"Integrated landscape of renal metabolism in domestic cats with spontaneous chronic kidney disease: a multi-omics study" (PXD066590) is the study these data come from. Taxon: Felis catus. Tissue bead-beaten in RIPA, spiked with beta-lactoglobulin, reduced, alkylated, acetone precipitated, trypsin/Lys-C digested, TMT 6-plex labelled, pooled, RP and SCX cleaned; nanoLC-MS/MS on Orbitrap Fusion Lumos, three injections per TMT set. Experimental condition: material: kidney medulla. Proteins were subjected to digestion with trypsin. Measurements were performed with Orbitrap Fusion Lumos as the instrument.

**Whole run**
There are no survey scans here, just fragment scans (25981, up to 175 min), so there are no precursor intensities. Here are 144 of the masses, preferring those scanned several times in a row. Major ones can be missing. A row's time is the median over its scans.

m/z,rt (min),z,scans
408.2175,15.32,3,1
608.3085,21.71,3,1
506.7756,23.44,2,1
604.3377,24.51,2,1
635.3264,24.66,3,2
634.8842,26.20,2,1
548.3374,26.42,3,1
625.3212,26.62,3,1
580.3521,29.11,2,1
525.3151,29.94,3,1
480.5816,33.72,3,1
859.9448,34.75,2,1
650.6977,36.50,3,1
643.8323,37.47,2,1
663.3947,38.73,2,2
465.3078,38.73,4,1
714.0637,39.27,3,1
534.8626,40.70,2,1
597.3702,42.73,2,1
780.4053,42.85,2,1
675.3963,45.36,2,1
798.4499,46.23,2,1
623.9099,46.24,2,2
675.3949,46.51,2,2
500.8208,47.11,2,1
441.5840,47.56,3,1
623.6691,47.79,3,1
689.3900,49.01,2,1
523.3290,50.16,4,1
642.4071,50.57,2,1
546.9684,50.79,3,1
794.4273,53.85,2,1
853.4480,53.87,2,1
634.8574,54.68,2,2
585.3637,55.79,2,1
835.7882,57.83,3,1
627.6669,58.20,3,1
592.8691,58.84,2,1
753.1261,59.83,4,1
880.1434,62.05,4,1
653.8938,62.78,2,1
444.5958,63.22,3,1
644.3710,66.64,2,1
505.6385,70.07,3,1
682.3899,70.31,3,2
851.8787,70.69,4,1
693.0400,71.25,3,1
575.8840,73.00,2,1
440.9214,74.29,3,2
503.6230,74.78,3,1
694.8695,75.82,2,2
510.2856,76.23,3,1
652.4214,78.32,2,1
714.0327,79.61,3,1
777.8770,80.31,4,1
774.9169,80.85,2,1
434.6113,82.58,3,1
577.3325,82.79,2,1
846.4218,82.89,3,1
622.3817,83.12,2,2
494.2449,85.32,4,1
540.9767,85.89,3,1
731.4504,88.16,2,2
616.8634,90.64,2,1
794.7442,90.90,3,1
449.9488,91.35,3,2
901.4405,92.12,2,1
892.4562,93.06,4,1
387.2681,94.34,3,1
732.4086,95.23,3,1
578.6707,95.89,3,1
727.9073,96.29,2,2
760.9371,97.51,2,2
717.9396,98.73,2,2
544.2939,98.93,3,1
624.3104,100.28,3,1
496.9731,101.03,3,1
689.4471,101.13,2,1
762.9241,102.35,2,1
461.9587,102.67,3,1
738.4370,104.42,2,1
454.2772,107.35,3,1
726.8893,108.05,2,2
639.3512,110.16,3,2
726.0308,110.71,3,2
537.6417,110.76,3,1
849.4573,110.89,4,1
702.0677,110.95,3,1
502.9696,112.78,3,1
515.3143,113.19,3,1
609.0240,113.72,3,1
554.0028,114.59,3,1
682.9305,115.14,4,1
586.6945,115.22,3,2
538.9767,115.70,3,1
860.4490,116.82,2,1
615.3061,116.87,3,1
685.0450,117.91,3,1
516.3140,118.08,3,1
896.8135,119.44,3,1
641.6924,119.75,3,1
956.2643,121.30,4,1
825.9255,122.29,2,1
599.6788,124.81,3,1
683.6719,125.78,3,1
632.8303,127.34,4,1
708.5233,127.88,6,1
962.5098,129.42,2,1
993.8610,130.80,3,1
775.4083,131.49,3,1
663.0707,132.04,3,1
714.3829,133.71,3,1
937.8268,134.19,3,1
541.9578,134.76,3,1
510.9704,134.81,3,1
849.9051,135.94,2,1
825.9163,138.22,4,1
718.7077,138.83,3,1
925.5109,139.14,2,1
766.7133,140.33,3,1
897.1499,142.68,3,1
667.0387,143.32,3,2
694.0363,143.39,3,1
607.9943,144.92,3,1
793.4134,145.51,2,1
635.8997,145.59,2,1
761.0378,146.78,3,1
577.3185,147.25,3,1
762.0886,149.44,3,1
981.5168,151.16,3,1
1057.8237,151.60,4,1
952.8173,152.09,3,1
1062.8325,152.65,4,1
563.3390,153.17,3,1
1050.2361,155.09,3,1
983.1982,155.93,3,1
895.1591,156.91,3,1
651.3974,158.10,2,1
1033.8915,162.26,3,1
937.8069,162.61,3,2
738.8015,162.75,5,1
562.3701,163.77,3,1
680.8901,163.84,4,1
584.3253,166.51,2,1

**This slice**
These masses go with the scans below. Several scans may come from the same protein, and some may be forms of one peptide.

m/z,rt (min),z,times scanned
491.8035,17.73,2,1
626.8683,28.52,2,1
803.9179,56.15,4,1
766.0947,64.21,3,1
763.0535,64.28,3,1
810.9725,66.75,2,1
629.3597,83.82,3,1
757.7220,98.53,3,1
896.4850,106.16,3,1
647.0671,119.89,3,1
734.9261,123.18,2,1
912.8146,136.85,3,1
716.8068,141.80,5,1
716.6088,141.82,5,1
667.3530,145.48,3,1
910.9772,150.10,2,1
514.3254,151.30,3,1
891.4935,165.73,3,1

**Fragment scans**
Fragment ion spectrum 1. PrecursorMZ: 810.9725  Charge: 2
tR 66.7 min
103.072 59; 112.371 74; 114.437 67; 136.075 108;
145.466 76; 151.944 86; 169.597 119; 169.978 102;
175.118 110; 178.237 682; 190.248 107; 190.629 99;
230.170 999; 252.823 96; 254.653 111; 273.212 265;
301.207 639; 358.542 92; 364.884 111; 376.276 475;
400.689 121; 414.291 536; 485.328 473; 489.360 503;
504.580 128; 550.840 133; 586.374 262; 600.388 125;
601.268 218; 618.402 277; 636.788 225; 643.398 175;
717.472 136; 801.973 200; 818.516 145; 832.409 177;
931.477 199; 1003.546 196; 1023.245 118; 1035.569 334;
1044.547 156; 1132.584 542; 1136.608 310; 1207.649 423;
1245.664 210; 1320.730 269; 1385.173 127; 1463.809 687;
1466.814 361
Marked peaks: 376.276 = y1 +K[+229.1629] | 489.360 = y2 +I | 618.402 = y3 +E | 717.472 = y4 +V | 818.516 = y5 +T | 1035.569 = y7 +GC[+57.0215] | 1136.608 = y8 +T | 1207.649 = y9 +A | 1320.730 = y10 +L | 301.207 = b1 +[+229.1629]-A | 414.291 = b2 +L | 485.328 = b3 +A | 586.374 = b4 +T | 643.398 = b5 +G | 1003.546 = b8 +C[+57.0215]TV | 1132.584 = b9 +E | 1245.664 = b10 +I | 600.388 = y3-H2O | 273.212 = a1 | 801.973 = precursor-H2O²⁺ | 230.170 = intact tag
Peptide call: [+229.1629]-ALATGC[+57.0215]TVEIK[+229.1629] (0.99)
Protein: Xaa-Arg dipeptidase (PM20D2, A0ABI7XM68)

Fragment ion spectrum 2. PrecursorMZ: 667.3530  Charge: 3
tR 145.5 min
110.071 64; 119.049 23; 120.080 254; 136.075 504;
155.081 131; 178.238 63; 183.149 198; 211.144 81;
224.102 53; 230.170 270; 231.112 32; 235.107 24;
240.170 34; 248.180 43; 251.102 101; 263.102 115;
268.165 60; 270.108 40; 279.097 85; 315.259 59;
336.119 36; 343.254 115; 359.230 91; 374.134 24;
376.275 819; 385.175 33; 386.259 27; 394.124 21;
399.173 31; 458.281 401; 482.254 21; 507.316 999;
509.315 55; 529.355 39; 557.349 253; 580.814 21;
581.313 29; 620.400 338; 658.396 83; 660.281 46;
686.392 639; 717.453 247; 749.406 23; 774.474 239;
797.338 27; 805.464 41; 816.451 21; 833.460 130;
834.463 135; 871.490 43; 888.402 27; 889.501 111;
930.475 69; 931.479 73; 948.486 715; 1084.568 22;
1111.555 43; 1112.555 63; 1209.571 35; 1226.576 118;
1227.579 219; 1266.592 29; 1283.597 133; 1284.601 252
Marked peaks: 376.275 = y1 +K[+229.1629] | 507.316 = y2 +M | 620.400 = y3 +L | 717.453 = y4 +P | 359.230 = y4²⁺ | 774.474 = y5 +G | 889.501 = y6 +D | 343.254 = b1 +[+229.1629]-I | 458.281 = b2 +D | 557.349 = b3 +V | 686.392 = b4 +E | 833.460 = b5 +F | 948.486 = b6 +D | 1111.555 = b7 +Y | 1226.576 = b8 +D | 1283.597 = b9 +G | 871.490 = y6-H2O | 930.475 = b6-H2O | 315.259 = a1 | 529.355 = a3 | 658.396 = a4 | 805.464 = a5 | 155.081 = internal GP | 183.149 = internal PL-CO | 211.144 = internal PL | 235.107 = internal FD-CO | 251.102 = internal DY-CO | 263.102 = internal FD | 268.165 = internal GPL | 270.108 = internal DGP | 279.097 = internal DY | 336.119 = internal YDG | 394.124 = internal DYD | 120.080 = F immonium | 136.075 = Y immonium | 230.170 = intact tag | 834.463 = b5+i | 931.479 = b6-H2O+i
Peptide call: [+229.1629]-IDVEFDYDGPLMK[+229.1629] (0.99)
Protein: 4-aminobutyrate aminotransferase, mitochondrial (ABAT, A0ABI7WQ92)

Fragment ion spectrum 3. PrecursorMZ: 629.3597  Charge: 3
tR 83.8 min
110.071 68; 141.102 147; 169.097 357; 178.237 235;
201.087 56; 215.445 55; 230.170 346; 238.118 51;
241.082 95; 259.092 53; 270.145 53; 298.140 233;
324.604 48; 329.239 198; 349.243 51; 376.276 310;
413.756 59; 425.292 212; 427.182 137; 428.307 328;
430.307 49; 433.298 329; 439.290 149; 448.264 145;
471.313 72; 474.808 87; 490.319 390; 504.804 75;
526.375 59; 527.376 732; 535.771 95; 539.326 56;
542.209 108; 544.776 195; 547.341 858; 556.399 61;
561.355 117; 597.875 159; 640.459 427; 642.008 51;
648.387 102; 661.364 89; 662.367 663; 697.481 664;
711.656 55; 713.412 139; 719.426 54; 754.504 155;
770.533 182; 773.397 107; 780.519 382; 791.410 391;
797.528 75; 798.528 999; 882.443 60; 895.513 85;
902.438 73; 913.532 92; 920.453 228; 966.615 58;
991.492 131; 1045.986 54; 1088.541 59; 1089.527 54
Marked peaks: 376.276 = y1 +K[+229.1629] | 433.298 = y2 +G | 490.319 = y3 +G | 547.341 = y4 +G | 662.367 = y5 +D | 791.410 = y6 +E | 920.453 = y7 +E | 991.492 = y8 +A | 1088.541 = y9 +P | 544.776 = y9²⁺ | 329.239 = b1 +[+229.1629]-V | 428.307 = b2 +V | 527.376 = b3 +V | 640.459 = b4 +L | 697.481 = b5 +G | 798.528 = b6 +T | 966.615 = b8 +PA | 773.397 = y6-H2O | 902.438 = y7-H2O | 535.771 = y9-H2O²⁺ | 780.519 = b6-H2O | 770.533 = a6 | 141.102 = internal PA-CO | 169.097 = internal PA | 201.087 = internal AE | 241.082 = internal EE-H2O | 259.092 = internal EE | 270.145 = internal TPA | 298.140 = internal PAE | 427.182 = internal PAEE | 542.209 = internal PAEED | 230.170 = intact tag
Peptide call: [+229.1629]-VVVLGTPAEEDGGGK[+229.1629] (0.99)
Protein: Xaa-Arg dipeptidase (PM20D2, A0ABI7XM68)

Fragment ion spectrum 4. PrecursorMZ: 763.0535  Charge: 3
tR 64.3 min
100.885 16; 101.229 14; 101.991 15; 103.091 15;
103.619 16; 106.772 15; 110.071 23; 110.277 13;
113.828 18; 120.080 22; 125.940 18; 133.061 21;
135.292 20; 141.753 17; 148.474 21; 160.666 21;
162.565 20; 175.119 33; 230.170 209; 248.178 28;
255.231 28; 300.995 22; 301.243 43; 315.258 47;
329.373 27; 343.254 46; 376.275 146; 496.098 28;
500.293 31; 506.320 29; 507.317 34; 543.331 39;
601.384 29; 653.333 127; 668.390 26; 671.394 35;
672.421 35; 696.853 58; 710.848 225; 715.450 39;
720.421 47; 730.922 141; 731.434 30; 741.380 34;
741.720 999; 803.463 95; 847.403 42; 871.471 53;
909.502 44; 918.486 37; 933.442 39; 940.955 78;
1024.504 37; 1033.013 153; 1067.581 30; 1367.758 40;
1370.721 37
Marked peaks: 376.275 = y1 +K[+229.1629] | 507.317 = y2 +M | 720.421 = y5 +AAA | 343.254 = b1 +[+229.1629]-L | 543.331 = b3 +AE | 671.394 = b4 +Q | 871.471 = b6 +AE | 653.333 = b9²⁺ +RYD | 710.848 = b10²⁺ +D | 803.463 = y6-CH4SO | 918.486 = y7-CH4SO | 315.258 = a1 | 741.720 = precursor-CH4SO³⁺ | 230.170 = intact tag
Peptide call: [+229.1629]-LAEQAERYDDM[+15.9949]AAAMK[+229.1629] (0.95)
Protein: 14-3-3 domain-containing protein (YWHAB, A0ABI7YDN1)

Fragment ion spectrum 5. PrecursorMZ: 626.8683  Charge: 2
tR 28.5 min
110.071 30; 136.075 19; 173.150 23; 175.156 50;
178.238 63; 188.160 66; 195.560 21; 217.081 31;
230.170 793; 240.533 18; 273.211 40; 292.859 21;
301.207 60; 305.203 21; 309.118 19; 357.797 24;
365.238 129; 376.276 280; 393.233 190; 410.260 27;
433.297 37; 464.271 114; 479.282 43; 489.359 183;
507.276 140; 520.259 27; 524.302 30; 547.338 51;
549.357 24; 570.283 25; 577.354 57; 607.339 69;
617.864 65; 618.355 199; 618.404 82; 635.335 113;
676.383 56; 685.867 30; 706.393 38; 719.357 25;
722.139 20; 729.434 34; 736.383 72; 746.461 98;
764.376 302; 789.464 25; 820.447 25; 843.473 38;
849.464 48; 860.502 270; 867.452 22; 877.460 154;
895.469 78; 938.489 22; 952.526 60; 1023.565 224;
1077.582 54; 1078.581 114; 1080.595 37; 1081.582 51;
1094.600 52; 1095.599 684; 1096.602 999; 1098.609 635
Marked peaks: 376.276 = y1 +K[+229.1629] | 433.297 = y2 +G | 547.338 = y3 +N | 676.383 = y4 +E | 789.464 = y5 +I | 952.526 = y6 +Y | 301.207 = b1 +[+229.1629]-A | 464.271 = b2 +Y | 577.354 = b3 +I | 706.393 = b4 +E | 820.447 = b5 +N | 877.460 = b6 +G | 273.211 = a1 | 549.357 = a3 | 849.464 = a6 | 617.864 = precursor-H2O²⁺ | 618.355 = precursor-NH3²⁺ | 136.075 = Y immonium | 230.170 = intact tag
Peptide call: [+229.1629]-AYIENGK[+229.1629] (0.99)
Protein: Xaa-Arg dipeptidase (PM20D2, A0ABI7XM68)

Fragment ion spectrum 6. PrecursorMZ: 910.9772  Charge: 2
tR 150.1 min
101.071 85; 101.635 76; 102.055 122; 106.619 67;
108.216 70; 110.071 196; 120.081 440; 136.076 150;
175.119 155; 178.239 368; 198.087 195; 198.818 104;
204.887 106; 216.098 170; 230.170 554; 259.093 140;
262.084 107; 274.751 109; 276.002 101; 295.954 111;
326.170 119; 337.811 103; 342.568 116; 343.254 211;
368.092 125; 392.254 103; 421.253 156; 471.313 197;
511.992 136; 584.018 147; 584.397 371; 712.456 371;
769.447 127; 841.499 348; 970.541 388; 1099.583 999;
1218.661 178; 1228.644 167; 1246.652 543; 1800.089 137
Marked peaks: 343.254 = b1 +[+229.1629]-L | 471.313 = b2 +Q | 584.397 = b3 +L | 712.456 = b4 +Q | 841.499 = b5 +E | 970.541 = b6 +E | 1099.583 = b7 +E | 1246.652 = b8 +F | 1228.644 = b8-H2O | 1218.661 = a8 | 198.087 = internal NT-H2O | 216.098 = internal NT | 259.093 = internal EE | 101.071 = Q immonium | 102.055 = E immonium | 120.081 = F immonium | 230.170 = intact tag
Peptide call: [+229.1629]-LQLQEEEFLNTVE (0.99)
Protein: Xaa-Arg dipeptidase (PM20D2, A0ABI7XM68)

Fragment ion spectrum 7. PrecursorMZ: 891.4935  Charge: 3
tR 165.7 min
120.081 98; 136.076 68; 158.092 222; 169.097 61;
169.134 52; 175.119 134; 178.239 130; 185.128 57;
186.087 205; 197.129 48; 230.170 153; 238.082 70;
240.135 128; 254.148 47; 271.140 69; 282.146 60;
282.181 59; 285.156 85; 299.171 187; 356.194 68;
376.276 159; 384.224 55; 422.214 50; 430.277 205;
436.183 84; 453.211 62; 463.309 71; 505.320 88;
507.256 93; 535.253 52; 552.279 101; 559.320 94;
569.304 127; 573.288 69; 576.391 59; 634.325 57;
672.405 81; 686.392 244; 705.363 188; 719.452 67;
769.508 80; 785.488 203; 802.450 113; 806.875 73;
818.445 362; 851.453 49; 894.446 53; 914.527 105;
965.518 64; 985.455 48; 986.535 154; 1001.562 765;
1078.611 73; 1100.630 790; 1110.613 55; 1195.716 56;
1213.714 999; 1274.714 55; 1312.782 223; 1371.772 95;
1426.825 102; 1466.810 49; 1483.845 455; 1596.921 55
Marked peaks: 376.276 = y1 +K[+229.1629] | 505.320 = y2 +E | 719.452 = y4 +TL | 965.518 = y6 +MD | 1078.611 = y7 +I | 1274.714 = y9 +PV | 1371.772 = y10 +P | 686.392 = y10²⁺ | 634.325 = b3 +[+229.1629]-IC[+57.0215]M | 705.363 = b4 +A | 818.445 = b5 +I | 986.535 = b7 +PA | 230.170 = intact tag
Peptide call: [+229.1629]-IC[+57.0215]MAIPAMAIPPVIMDTLEK[+229.1629] (0.99)
Protein: Sidoreflexin (SFXN3, A0ABI7WZG2)

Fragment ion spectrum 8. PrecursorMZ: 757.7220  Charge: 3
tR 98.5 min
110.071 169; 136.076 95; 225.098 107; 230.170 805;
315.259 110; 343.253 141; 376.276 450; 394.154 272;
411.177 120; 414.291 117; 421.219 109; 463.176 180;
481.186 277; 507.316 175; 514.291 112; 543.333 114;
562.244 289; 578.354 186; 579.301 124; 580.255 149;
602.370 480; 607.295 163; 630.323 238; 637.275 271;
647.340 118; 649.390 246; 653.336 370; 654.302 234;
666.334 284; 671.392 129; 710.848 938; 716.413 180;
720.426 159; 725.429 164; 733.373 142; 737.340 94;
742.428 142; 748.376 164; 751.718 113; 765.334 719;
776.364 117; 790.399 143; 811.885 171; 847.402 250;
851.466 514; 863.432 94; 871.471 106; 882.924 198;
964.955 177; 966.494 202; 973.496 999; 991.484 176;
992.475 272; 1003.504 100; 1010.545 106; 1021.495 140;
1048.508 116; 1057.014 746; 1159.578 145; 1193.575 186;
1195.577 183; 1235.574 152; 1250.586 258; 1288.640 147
Relative to scan 4, the neutral mass is about 15.99 Da lighter. Shared peaks include scan 4's b3, b4, b6, b9²⁺, b10²⁺, y1, y2 and y5.
Marked peaks: 376.276 = y1 +K[+229.1629] | 507.316 = y2 +M | 578.354 = y3 +A | 649.390 = y4 +A | 720.426 = y5 +A | 851.466 = y6 +M | 966.494 = y7 +D | 964.955 = y15²⁺ | 343.253 = b1 +[+229.1629]-L | 414.291 = b2 +A | 543.333 = b3 +E | 671.392 = b4 +Q | 742.428 = b5 +A | 871.471 = b6 +E | 514.291 = b7²⁺ +R | 653.336 = b9²⁺ +YD | 710.848 = b10²⁺ +D | 776.364 = b11²⁺ +M | 811.885 = b12²⁺ +A | 847.402 = b13²⁺ +A | 882.924 = b14²⁺ +A | 1010.545 = b7-NH3 | 1288.640 = b9-NH3 | 315.259 = a1 | 751.718 = precursor-H2O³⁺ | 136.076 = Y immonium | 230.170 = intact tag
Peptide call: [+229.1629]-LAEQAERYDDMAAAMK[+229.1629] (0.99)
Protein: 14-3-3 domain-containing protein (YWHAB, A0ABI7YDN1)

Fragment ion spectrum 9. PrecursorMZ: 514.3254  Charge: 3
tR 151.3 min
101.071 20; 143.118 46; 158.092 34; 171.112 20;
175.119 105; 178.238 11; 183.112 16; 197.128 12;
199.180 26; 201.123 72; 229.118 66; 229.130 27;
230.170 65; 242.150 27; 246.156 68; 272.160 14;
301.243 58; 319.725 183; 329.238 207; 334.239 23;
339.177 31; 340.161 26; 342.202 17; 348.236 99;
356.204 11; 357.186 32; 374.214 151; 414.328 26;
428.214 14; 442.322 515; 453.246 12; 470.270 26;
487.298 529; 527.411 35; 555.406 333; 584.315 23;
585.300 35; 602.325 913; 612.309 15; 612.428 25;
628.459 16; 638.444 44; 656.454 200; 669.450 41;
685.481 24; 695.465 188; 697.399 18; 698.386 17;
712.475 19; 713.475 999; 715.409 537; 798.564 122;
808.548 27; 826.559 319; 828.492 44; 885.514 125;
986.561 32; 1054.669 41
Marked peaks: 175.119 = y1 +R | 246.156 = y2 +A | 374.214 = y3 +Q | 487.298 = y4 +L | 602.325 = y5 +D | 715.409 = y6 +L | 828.492 = y7 +L | 885.514 = y8 +G | 986.561 = y9 +T | 329.238 = b1 +[+229.1629]-V | 442.322 = b2 +L | 555.406 = b3 +L | 656.454 = b4 +T | 713.475 = b5 +G | 826.559 = b6 +L | 1054.669 = b8 +LD | 158.092 = y1-NH3 | 229.130 = y2-NH3 | 356.204 = y3-H2O | 357.186 = y3-NH3 | 470.270 = y4-NH3 | 584.315 = y5-H2O | 585.300 = y5-NH3 | 697.399 = y6-H2O | 698.386 = y6-NH3 | 638.444 = b4-H2O | 695.465 = b5-H2O | 808.548 = b6-H2O | 301.243 = a1 | 414.328 = a2 | 527.411 = a3 | 628.459 = a4 | 685.481 = a5 | 798.564 = a6 | 143.118 = internal GL-CO | 171.112 = internal GL | 201.123 = internal LD-CO | 229.118 = internal LD | 242.150 = internal LQ | 272.160 = internal LTG | 342.202 = internal LLD | 428.214 = internal DLQA | 101.071 = Q immonium | 230.170 = intact tag
Peptide call: [+229.1629]-VLLTGLLDLQAR (0.99)
Protein: 4-aminobutyrate aminotransferase, mitochondrial (ABAT, A0ABI7WQ92)

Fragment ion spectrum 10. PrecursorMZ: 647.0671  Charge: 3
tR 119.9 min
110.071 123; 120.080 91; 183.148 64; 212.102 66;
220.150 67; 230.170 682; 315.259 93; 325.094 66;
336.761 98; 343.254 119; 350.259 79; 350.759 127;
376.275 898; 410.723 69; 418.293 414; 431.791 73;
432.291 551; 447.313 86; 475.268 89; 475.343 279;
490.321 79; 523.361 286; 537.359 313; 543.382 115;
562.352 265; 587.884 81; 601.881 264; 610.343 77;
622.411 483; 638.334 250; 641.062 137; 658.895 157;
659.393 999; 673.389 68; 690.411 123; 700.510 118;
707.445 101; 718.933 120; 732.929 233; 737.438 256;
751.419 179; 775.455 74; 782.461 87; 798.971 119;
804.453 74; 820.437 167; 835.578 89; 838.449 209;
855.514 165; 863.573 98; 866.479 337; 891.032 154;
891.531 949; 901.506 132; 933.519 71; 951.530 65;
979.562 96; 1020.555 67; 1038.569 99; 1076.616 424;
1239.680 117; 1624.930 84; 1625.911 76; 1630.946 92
Marked peaks: 376.275 = y1 +K[+229.1629] | 475.343 = y2 +V | 622.411 = y3 +F | 737.438 = y4 +D | 866.479 = y5 +E | 979.562 = y6 +L | 1076.616 = y7 +P | 1239.680 = y8 +Y | 798.971 = y9²⁺ +K[+229.1629] | 343.254 = b1 +[+229.1629]-L | 700.510 = b2 +K[+229.1629] | 350.759 = b2²⁺ | 863.573 = b3 +Y | 432.291 = b3²⁺ | 537.359 = b5²⁺ +PL | 601.881 = b6²⁺ +E | 659.393 = b7²⁺ +D | 732.929 = b8²⁺ +F | 782.461 = b9²⁺ +V | 315.259 = a1 | 835.578 = a3 | 641.062 = precursor-H2O³⁺ | 120.080 = F immonium | 230.170 = intact tag
Peptide call: [+229.1629]-LK[+229.1629]YPLEDFVK[+229.1629] (0.99)
Protein: 4-aminobutyrate aminotransferase, mitochondrial (ABAT, A0ABI7WQ92)

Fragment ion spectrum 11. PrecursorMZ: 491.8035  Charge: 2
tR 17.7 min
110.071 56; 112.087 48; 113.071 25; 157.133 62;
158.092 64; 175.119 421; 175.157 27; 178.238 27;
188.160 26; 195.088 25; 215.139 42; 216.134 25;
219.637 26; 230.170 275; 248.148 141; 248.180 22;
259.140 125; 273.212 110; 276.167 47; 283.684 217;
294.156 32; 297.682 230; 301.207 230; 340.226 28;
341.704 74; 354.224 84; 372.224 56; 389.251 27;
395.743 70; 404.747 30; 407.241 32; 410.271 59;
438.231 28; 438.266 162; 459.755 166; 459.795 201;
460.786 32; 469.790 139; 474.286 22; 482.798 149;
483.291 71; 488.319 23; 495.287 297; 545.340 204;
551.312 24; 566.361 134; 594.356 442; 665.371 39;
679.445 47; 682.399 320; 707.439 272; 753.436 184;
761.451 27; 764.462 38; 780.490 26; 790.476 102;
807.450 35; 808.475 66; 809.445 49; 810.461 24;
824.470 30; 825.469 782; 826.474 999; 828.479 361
Marked peaks: 175.119 = y1 +R | 276.167 = y2 +T | 389.251 = y3 +L | 488.319 = y4 +V | 545.340 = y5 +G | 682.399 = y6 +H | 341.704 = y6²⁺ | 301.207 = b1 +[+229.1629]-A | 438.266 = b2 +H | 495.287 = b3 +G | 594.356 = b4 +V | 297.682 = b4²⁺ | 707.439 = b5 +L | 354.224 = b5²⁺ | 404.747 = b6²⁺ +T | 158.092 = y1-NH3 | 259.140 = y2-NH3 | 372.224 = y3-NH3 | 665.371 = y6-NH3 | 790.476 = b6-H2O | 395.743 = b6-H2O²⁺ | 273.212 = a1 | 410.271 = a2 | 566.361 = a4 | 679.445 = a5 | 482.798 = precursor-H2O²⁺ | 483.291 = precursor-NH3²⁺ | 195.088 = internal HG | 215.139 = internal LT | 294.156 = internal HGV | 407.241 = internal HGVL | 110.071 = H immonium | 112.087 = R-NH3 immonium | 230.170 = intact tag
Peptide call: [+229.1629]-AHGVLTR (0.99)
Protein: Xaa-Arg dipeptidase (PM20D2, A0ABI7XM68)

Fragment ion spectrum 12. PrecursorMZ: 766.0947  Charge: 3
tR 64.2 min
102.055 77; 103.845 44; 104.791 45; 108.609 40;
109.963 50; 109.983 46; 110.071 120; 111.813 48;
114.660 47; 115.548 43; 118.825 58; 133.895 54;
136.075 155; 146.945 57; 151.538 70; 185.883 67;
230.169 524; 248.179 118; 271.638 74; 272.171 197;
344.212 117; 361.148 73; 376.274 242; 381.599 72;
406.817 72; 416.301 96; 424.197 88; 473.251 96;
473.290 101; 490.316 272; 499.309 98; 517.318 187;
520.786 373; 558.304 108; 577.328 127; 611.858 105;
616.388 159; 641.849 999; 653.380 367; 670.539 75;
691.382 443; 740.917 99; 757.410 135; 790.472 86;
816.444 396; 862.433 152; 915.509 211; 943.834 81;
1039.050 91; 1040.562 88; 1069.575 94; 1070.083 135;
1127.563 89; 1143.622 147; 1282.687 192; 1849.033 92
Marked peaks: 376.274 = y1 +K[+229.1629] | 490.316 = y2 +N | 653.380 = y3 +Y | 816.444 = y4 +Y | 915.509 = y5 +V | 1143.622 = y7 +EV | 1040.562 = b7 | 520.786 = b7²⁺ | 577.328 = b8²⁺ +I | 1282.687 = b9 +E | 641.849 = b9²⁺ | 691.382 = b10²⁺ +V | 740.917 = b11²⁺ +V | 473.290 = y2-NH3 | 102.055 = E immonium | 136.075 = Y immonium | 230.169 = intact tag
Peptide call: [+229.1629]-VREQNPSIEVVYYNK[+229.1629] (0.99)
Protein: Sidoreflexin (SFXN3, A0ABI7WZG2)

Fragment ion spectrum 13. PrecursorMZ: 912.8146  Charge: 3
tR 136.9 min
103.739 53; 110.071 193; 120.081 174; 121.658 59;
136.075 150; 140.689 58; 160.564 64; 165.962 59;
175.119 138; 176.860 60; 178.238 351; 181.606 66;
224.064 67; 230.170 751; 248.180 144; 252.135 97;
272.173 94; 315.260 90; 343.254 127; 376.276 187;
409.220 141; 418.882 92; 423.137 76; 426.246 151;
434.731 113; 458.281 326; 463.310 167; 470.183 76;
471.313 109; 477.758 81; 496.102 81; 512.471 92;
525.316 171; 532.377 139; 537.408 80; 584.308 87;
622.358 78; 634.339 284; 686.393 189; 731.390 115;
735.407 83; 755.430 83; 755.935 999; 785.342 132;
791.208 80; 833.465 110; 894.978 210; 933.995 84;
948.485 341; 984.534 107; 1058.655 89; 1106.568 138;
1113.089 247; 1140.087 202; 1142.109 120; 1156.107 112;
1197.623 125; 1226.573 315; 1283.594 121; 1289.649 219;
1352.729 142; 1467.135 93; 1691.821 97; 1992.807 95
Relative to scan 2, the neutral mass is about 736.38 Da heavier. Shared peaks include scan 2's b1, b2, b4, b5, b6, b8 and b9.
Marked peaks: 175.119 = y1 +R | 272.173 = y2 +P | 426.246 = y4 +PG | 525.316 = y5 +V | 622.358 = y9²⁺ | 755.935 = y12²⁺ +GPL | 894.978 = y14²⁺ +YD | 1140.087 = y18²⁺ | 343.254 = b1 +[+229.1629]-I | 458.281 = b2 +D | 686.393 = b4 +VE | 833.465 = b5 +F | 948.485 = b6 +D | 1226.573 = b8 +YD | 1283.594 = b9 +G | 1106.568 = b15²⁺ | 1156.107 = b16²⁺ +V | 409.220 = y4-NH3 | 315.260 = a1 | 252.135 = internal PGP | 120.081 = F immonium | 136.075 = Y immonium | 230.170 = intact tag
Peptide call: [+229.1629]-IDVEFDYDGPLMK[+229.1629]TEVPGPR (0.99)
Protein: 4-aminobutyrate aminotransferase, mitochondrial (ABAT, A0ABI7WQ92)

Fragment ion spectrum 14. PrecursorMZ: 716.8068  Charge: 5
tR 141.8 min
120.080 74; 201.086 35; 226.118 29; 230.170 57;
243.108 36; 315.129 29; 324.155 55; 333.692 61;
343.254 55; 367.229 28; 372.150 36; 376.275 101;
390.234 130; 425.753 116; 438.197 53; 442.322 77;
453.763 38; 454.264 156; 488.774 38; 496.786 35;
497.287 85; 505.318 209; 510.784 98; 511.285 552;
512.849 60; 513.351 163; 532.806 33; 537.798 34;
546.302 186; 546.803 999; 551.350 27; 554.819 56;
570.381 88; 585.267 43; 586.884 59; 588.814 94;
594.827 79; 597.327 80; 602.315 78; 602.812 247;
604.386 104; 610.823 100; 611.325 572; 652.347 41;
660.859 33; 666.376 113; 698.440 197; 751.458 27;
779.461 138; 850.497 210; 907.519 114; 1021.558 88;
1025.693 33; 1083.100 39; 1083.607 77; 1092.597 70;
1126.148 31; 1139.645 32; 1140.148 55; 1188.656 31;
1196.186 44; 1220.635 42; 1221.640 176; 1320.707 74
Marked peaks: 376.275 = y1 +K[+229.1629] | 505.318 = y2 +E | 604.386 = y3 +V | 751.458 = y4 +F | 546.302 = y7²⁺ +PEN | 1188.656 = y8 +P | 594.827 = y8²⁺ | 343.254 = b1 +[+229.1629]-L | 442.322 = b2 +V | 570.381 = b3 +Q | 698.440 = b4 +Q | 1083.100 = b18²⁺ | 1139.645 = b19²⁺ +I | 1196.186 = b20²⁺ +L | 367.229 = y4-H2O²⁺ | 324.155 = internal PPE | 438.197 = internal PPEN | 585.267 = internal PPENF | 120.080 = F immonium | 230.170 = intact tag | 546.803 = y7²⁺+i | 1083.607 = b18²⁺+i | 1140.148 = b19²⁺+i
Peptide call: [+229.1629]-LVQQPQNASTFINRPALGILPPENFVEK[+229.1629] selected as M+1 (0.90)
Protein: 4-aminobutyrate aminotransferase, mitochondrial (ABAT, A0ABI7WQ92)

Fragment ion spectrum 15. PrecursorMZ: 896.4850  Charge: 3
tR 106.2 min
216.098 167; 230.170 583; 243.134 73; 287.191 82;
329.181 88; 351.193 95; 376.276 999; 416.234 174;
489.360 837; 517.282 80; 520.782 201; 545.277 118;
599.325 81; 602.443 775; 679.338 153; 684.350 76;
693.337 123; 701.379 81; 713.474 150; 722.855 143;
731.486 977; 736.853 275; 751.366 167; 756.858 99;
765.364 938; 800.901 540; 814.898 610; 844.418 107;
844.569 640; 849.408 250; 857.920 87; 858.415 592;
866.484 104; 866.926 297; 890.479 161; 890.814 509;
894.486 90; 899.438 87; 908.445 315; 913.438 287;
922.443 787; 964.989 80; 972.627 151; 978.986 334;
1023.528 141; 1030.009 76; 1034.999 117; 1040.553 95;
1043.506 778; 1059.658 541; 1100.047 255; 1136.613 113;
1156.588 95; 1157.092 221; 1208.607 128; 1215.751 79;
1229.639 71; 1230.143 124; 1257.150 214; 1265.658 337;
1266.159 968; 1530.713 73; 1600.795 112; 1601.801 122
Marked peaks: 376.276 = y1 +K[+229.1629] | 489.360 = y2 +L | 602.443 = y3 +L | 731.486 = y4 +E | 844.569 = y5 +L | 972.627 = y6 +Q | 1059.658 = y7 +S | 1215.751 = y9 +GV | 1136.613 = y19²⁺ | 287.191 = b1 +[+229.1629]-G | 416.234 = b2 +E | 545.277 = b3 +E | 701.379 = b4 +R | 351.193 = b4²⁺ | 1040.553 = b7 +PLE | 520.782 = b7²⁺ | 693.337 = b11²⁺ | 736.853 = b12²⁺ +S | 765.364 = b13²⁺ +G | 814.898 = b14²⁺ +V | 858.415 = b15²⁺ +S | 922.443 = b16²⁺ +Q | 978.986 = b17²⁺ +L | 1043.506 = b18²⁺ +E | 1100.047 = b19²⁺ +L | 1156.588 = b20²⁺ +L | 713.474 = y4-H2O | 684.350 = b4-NH3 | 894.486 = b6-NH3 | 1023.528 = b7-NH3 | 1208.607 = b10-NH3 | 756.858 = b13-NH3²⁺ | 849.408 = b15-H2O²⁺ | 913.438 = b16-H2O²⁺ | 1034.999 = b18-NH3²⁺ | 517.282 = a3 | 890.479 = precursor-H2O³⁺ | 890.814 = precursor-NH3³⁺ | 216.098 = internal SQ | 243.134 = internal LE | 329.181 = internal SQL | 230.170 = intact tag | 1157.092 = b20²⁺+i
Peptide call: [+229.1629]-GEERPLEGGAC[+57.0215]SGVSQLELLK[+229.1629] (0.99)
Protein: Xaa-Arg dipeptidase (PM20D2, A0ABI7XM68)

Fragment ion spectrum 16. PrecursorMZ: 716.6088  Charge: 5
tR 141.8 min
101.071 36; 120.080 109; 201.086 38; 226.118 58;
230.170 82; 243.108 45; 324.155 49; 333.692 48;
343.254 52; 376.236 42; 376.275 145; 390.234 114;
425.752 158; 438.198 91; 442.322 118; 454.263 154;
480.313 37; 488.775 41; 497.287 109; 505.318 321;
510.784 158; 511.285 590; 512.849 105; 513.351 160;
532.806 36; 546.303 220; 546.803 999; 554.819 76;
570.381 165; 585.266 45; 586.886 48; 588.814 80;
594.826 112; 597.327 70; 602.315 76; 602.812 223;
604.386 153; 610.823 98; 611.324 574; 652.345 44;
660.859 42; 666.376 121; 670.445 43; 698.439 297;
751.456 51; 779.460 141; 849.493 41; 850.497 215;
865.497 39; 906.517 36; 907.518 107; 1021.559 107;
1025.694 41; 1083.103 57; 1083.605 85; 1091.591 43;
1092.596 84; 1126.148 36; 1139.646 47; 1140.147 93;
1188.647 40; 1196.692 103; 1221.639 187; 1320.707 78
Marked peaks: 376.275 = y1 +K[+229.1629] | 505.318 = y2 +E | 604.386 = y3 +V | 751.456 = y4 +F | 865.497 = y5 +N | 1091.591 = y7 +PE | 546.303 = y7²⁺ | 1188.647 = y8 +P | 594.826 = y8²⁺ | 343.254 = b1 +[+229.1629]-L | 442.322 = b2 +V | 570.381 = b3 +Q | 698.439 = b4 +Q | 1083.103 = b18²⁺ | 1139.646 = b19²⁺ +I | 906.517 = b6-NH3 | 670.445 = a4 | 324.155 = internal PPE | 438.198 = internal PPEN | 585.266 = internal PPENF | 101.071 = Q immonium | 120.080 = F immonium | 230.170 = intact tag | 1083.605 = b18²⁺+i | 1140.147 = b19²⁺+i
Peptide call: [+229.1629]-LVQQPQNASTFINRPALGILPPENFVEK[+229.1629] (0.90)
Protein: 4-aminobutyrate aminotransferase, mitochondrial (ABAT, A0ABI7WQ92)

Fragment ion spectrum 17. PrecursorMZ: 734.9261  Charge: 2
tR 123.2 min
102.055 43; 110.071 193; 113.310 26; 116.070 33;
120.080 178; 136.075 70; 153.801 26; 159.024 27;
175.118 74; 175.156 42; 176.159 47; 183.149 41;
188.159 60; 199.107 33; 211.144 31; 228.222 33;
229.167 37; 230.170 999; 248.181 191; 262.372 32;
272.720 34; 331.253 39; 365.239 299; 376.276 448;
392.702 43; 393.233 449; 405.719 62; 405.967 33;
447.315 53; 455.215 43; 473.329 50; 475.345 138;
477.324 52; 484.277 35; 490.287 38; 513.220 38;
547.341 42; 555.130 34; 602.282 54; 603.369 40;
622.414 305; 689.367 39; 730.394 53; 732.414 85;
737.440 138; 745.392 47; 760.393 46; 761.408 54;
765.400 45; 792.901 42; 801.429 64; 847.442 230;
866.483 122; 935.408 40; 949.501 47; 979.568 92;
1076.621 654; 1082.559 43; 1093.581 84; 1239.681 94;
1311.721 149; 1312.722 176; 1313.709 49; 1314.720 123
Compared with scan 10, the neutral mass is about 470.34 Da lighter. The peaks in common include scan 10's y1, y2, y3, y4, y5, y6 and y7. Shifted by that mass: that scan's b3 to 393.233 (b1 here).
Marked peaks: 376.276 = y1 +K[+229.1629] | 475.345 = y2 +V | 622.414 = y3 +F | 737.440 = y4 +D | 866.483 = y5 +E | 979.568 = y6 +L | 1076.621 = y7 +P | 393.233 = b1 +[+229.1629]-Y | 490.287 = b2 +P | 603.369 = b3 +L | 732.414 = b4 +E | 847.442 = b5 +D | 1093.581 = b7 +FV | 365.239 = a1 | 183.149 = internal PL-CO | 211.144 = internal PL | 455.215 = internal PLED | 602.282 = internal PLEDF | 102.055 = E immonium | 120.080 = F immonium | 136.075 = Y immonium | 230.170 = intact tag
Peptide call: [+229.1629]-YPLEDFVK[+229.1629] (0.99)
Protein: 4-aminobutyrate aminotransferase, mitochondrial (ABAT, A0ABI7WQ92)

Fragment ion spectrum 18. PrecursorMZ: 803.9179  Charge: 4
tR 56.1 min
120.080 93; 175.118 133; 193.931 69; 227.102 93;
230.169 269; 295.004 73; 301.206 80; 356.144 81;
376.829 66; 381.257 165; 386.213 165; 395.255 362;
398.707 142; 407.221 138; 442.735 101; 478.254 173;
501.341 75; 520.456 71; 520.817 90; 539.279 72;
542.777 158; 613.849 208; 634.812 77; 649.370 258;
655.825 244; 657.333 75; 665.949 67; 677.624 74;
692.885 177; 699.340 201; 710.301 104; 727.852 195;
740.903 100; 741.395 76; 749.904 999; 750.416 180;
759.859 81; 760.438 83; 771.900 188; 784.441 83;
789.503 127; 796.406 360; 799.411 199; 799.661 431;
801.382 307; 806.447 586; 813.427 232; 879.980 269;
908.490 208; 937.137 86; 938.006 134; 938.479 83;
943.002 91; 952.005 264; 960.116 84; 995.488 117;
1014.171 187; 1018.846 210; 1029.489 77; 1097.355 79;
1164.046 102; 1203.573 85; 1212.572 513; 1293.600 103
Marked peaks: 175.118 = y1 +R | 386.213 = y3 +PN | 813.427 = y7 | 407.221 = y7²⁺ | 442.735 = y8²⁺ +A | 478.254 = y9²⁺ +A | 542.777 = y10²⁺ +E | 655.825 = y12²⁺ +PE | 699.340 = y13²⁺ +S | 727.852 = y14²⁺ +G | 801.382 = y15²⁺ +F | 1164.046 = y23²⁺ | 1212.572 = y24²⁺ +P | 301.206 = b1 +[+229.1629]-A | 789.503 = b3 +MK[+229.1629] | 395.255 = b3²⁺ | 520.817 = b6²⁺ +PPG | 613.849 = b8²⁺ +GE | 649.370 = b9²⁺ +A | 692.885 = b10²⁺ +S | 749.904 = b11²⁺ +N | 806.447 = b12²⁺ +L | 879.980 = b13²⁺ +F | 908.490 = b14²⁺ +G | 952.005 = b15²⁺ +S | 796.406 = y7-NH3 | 398.707 = y7-NH3²⁺ | 938.479 = y9-NH3 | 1293.600 = y12-NH3 | 1203.573 = y24-H2O²⁺ | 740.903 = b11-H2O²⁺ | 741.395 = b11-NH3²⁺ | 943.002 = b15-H2O²⁺ | 799.411 = precursor-H2O⁴⁺ | 799.661 = precursor-NH3⁴⁺ | 227.102 = internal PE | 356.144 = internal PEE | 120.080 = F immonium | 230.169 = intact tag
Peptide call: [+229.1629]-AMK[+229.1629]PPGGEASNLFGSPEEAAPSSRPNR (0.99)
Protein: Jupiter microtubule associated homolog 2 (JPT2, A0ABI7WC84)

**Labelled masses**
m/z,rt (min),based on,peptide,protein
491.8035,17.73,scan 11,[+229.1629]-AHGVLTR,PM20D2
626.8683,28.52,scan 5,[+229.1629]-AYIENGK[+229.1629],PM20D2
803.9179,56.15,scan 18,[+229.1629]-AMK[+229.1629]PPGGEASNLFGSPEEAAPSSRPNR,JPT2
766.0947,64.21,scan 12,[+229.1629]-VREQNPSIEVVYYNK[+229.1629],SFXN3
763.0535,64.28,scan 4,[+229.1629]-LAEQAERYDDM[+15.9949]AAAMK[+229.1629],YWHAB
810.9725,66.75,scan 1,[+229.1629]-ALATGC[+57.0215]TVEIK[+229.1629],PM20D2
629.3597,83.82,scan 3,[+229.1629]-VVVLGTPAEEDGGGK[+229.1629],PM20D2
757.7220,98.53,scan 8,[+229.1629]-LAEQAERYDDMAAAMK[+229.1629],YWHAB
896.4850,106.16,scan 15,[+229.1629]-GEERPLEGGAC[+57.0215]SGVSQLELLK[+229.1629],PM20D2
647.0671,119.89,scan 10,[+229.1629]-LK[+229.1629]YPLEDFVK[+229.1629],ABAT
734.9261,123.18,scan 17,[+229.1629]-YPLEDFVK[+229.1629],ABAT
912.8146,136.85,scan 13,[+229.1629]-IDVEFDYDGPLMK[+229.1629]TEVPGPR,ABAT
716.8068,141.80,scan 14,[+229.1629]-LVQQPQNASTFINRPALGILPPENFVEK[+229.1629] selected as M+1,ABAT
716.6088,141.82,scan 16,[+229.1629]-LVQQPQNASTFINRPALGILPPENFVEK[+229.1629],ABAT
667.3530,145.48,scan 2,[+229.1629]-IDVEFDYDGPLMK[+229.1629],ABAT
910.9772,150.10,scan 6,[+229.1629]-LQLQEEEFLNTVE,PM20D2
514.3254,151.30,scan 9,[+229.1629]-VLLTGLLDLQAR,ABAT
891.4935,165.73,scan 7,[+229.1629]-IC[+57.0215]MAIPAMAIPPVIMDTLEK[+229.1629],SFXN3

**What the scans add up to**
- Scans 1, 3, 5, 6, 11 and 15: 6 peptides of Xaa-Arg dipeptidase (PM20D2, A0ABI7XM68). These scans cover residues 4-24, 58-64, 153-167, 295-305, 323-329 and 421-433 of its 433 residues.
- Scans 2, 9, 10, 13, 14, 16 and 17: 6 peptides of 4-aminobutyrate aminotransferase, mitochondrial (ABAT, A0ABI7WQ92). These scans cover residues 35-54, 115-142, 251-260 and 414-425 of its 500 residues.
- Scans 7 and 12: 2 peptides of Sidoreflexin (SFXN3, A0ABI7WZG2). These scans cover residues 287-306 and 359-373 of its 375 residues.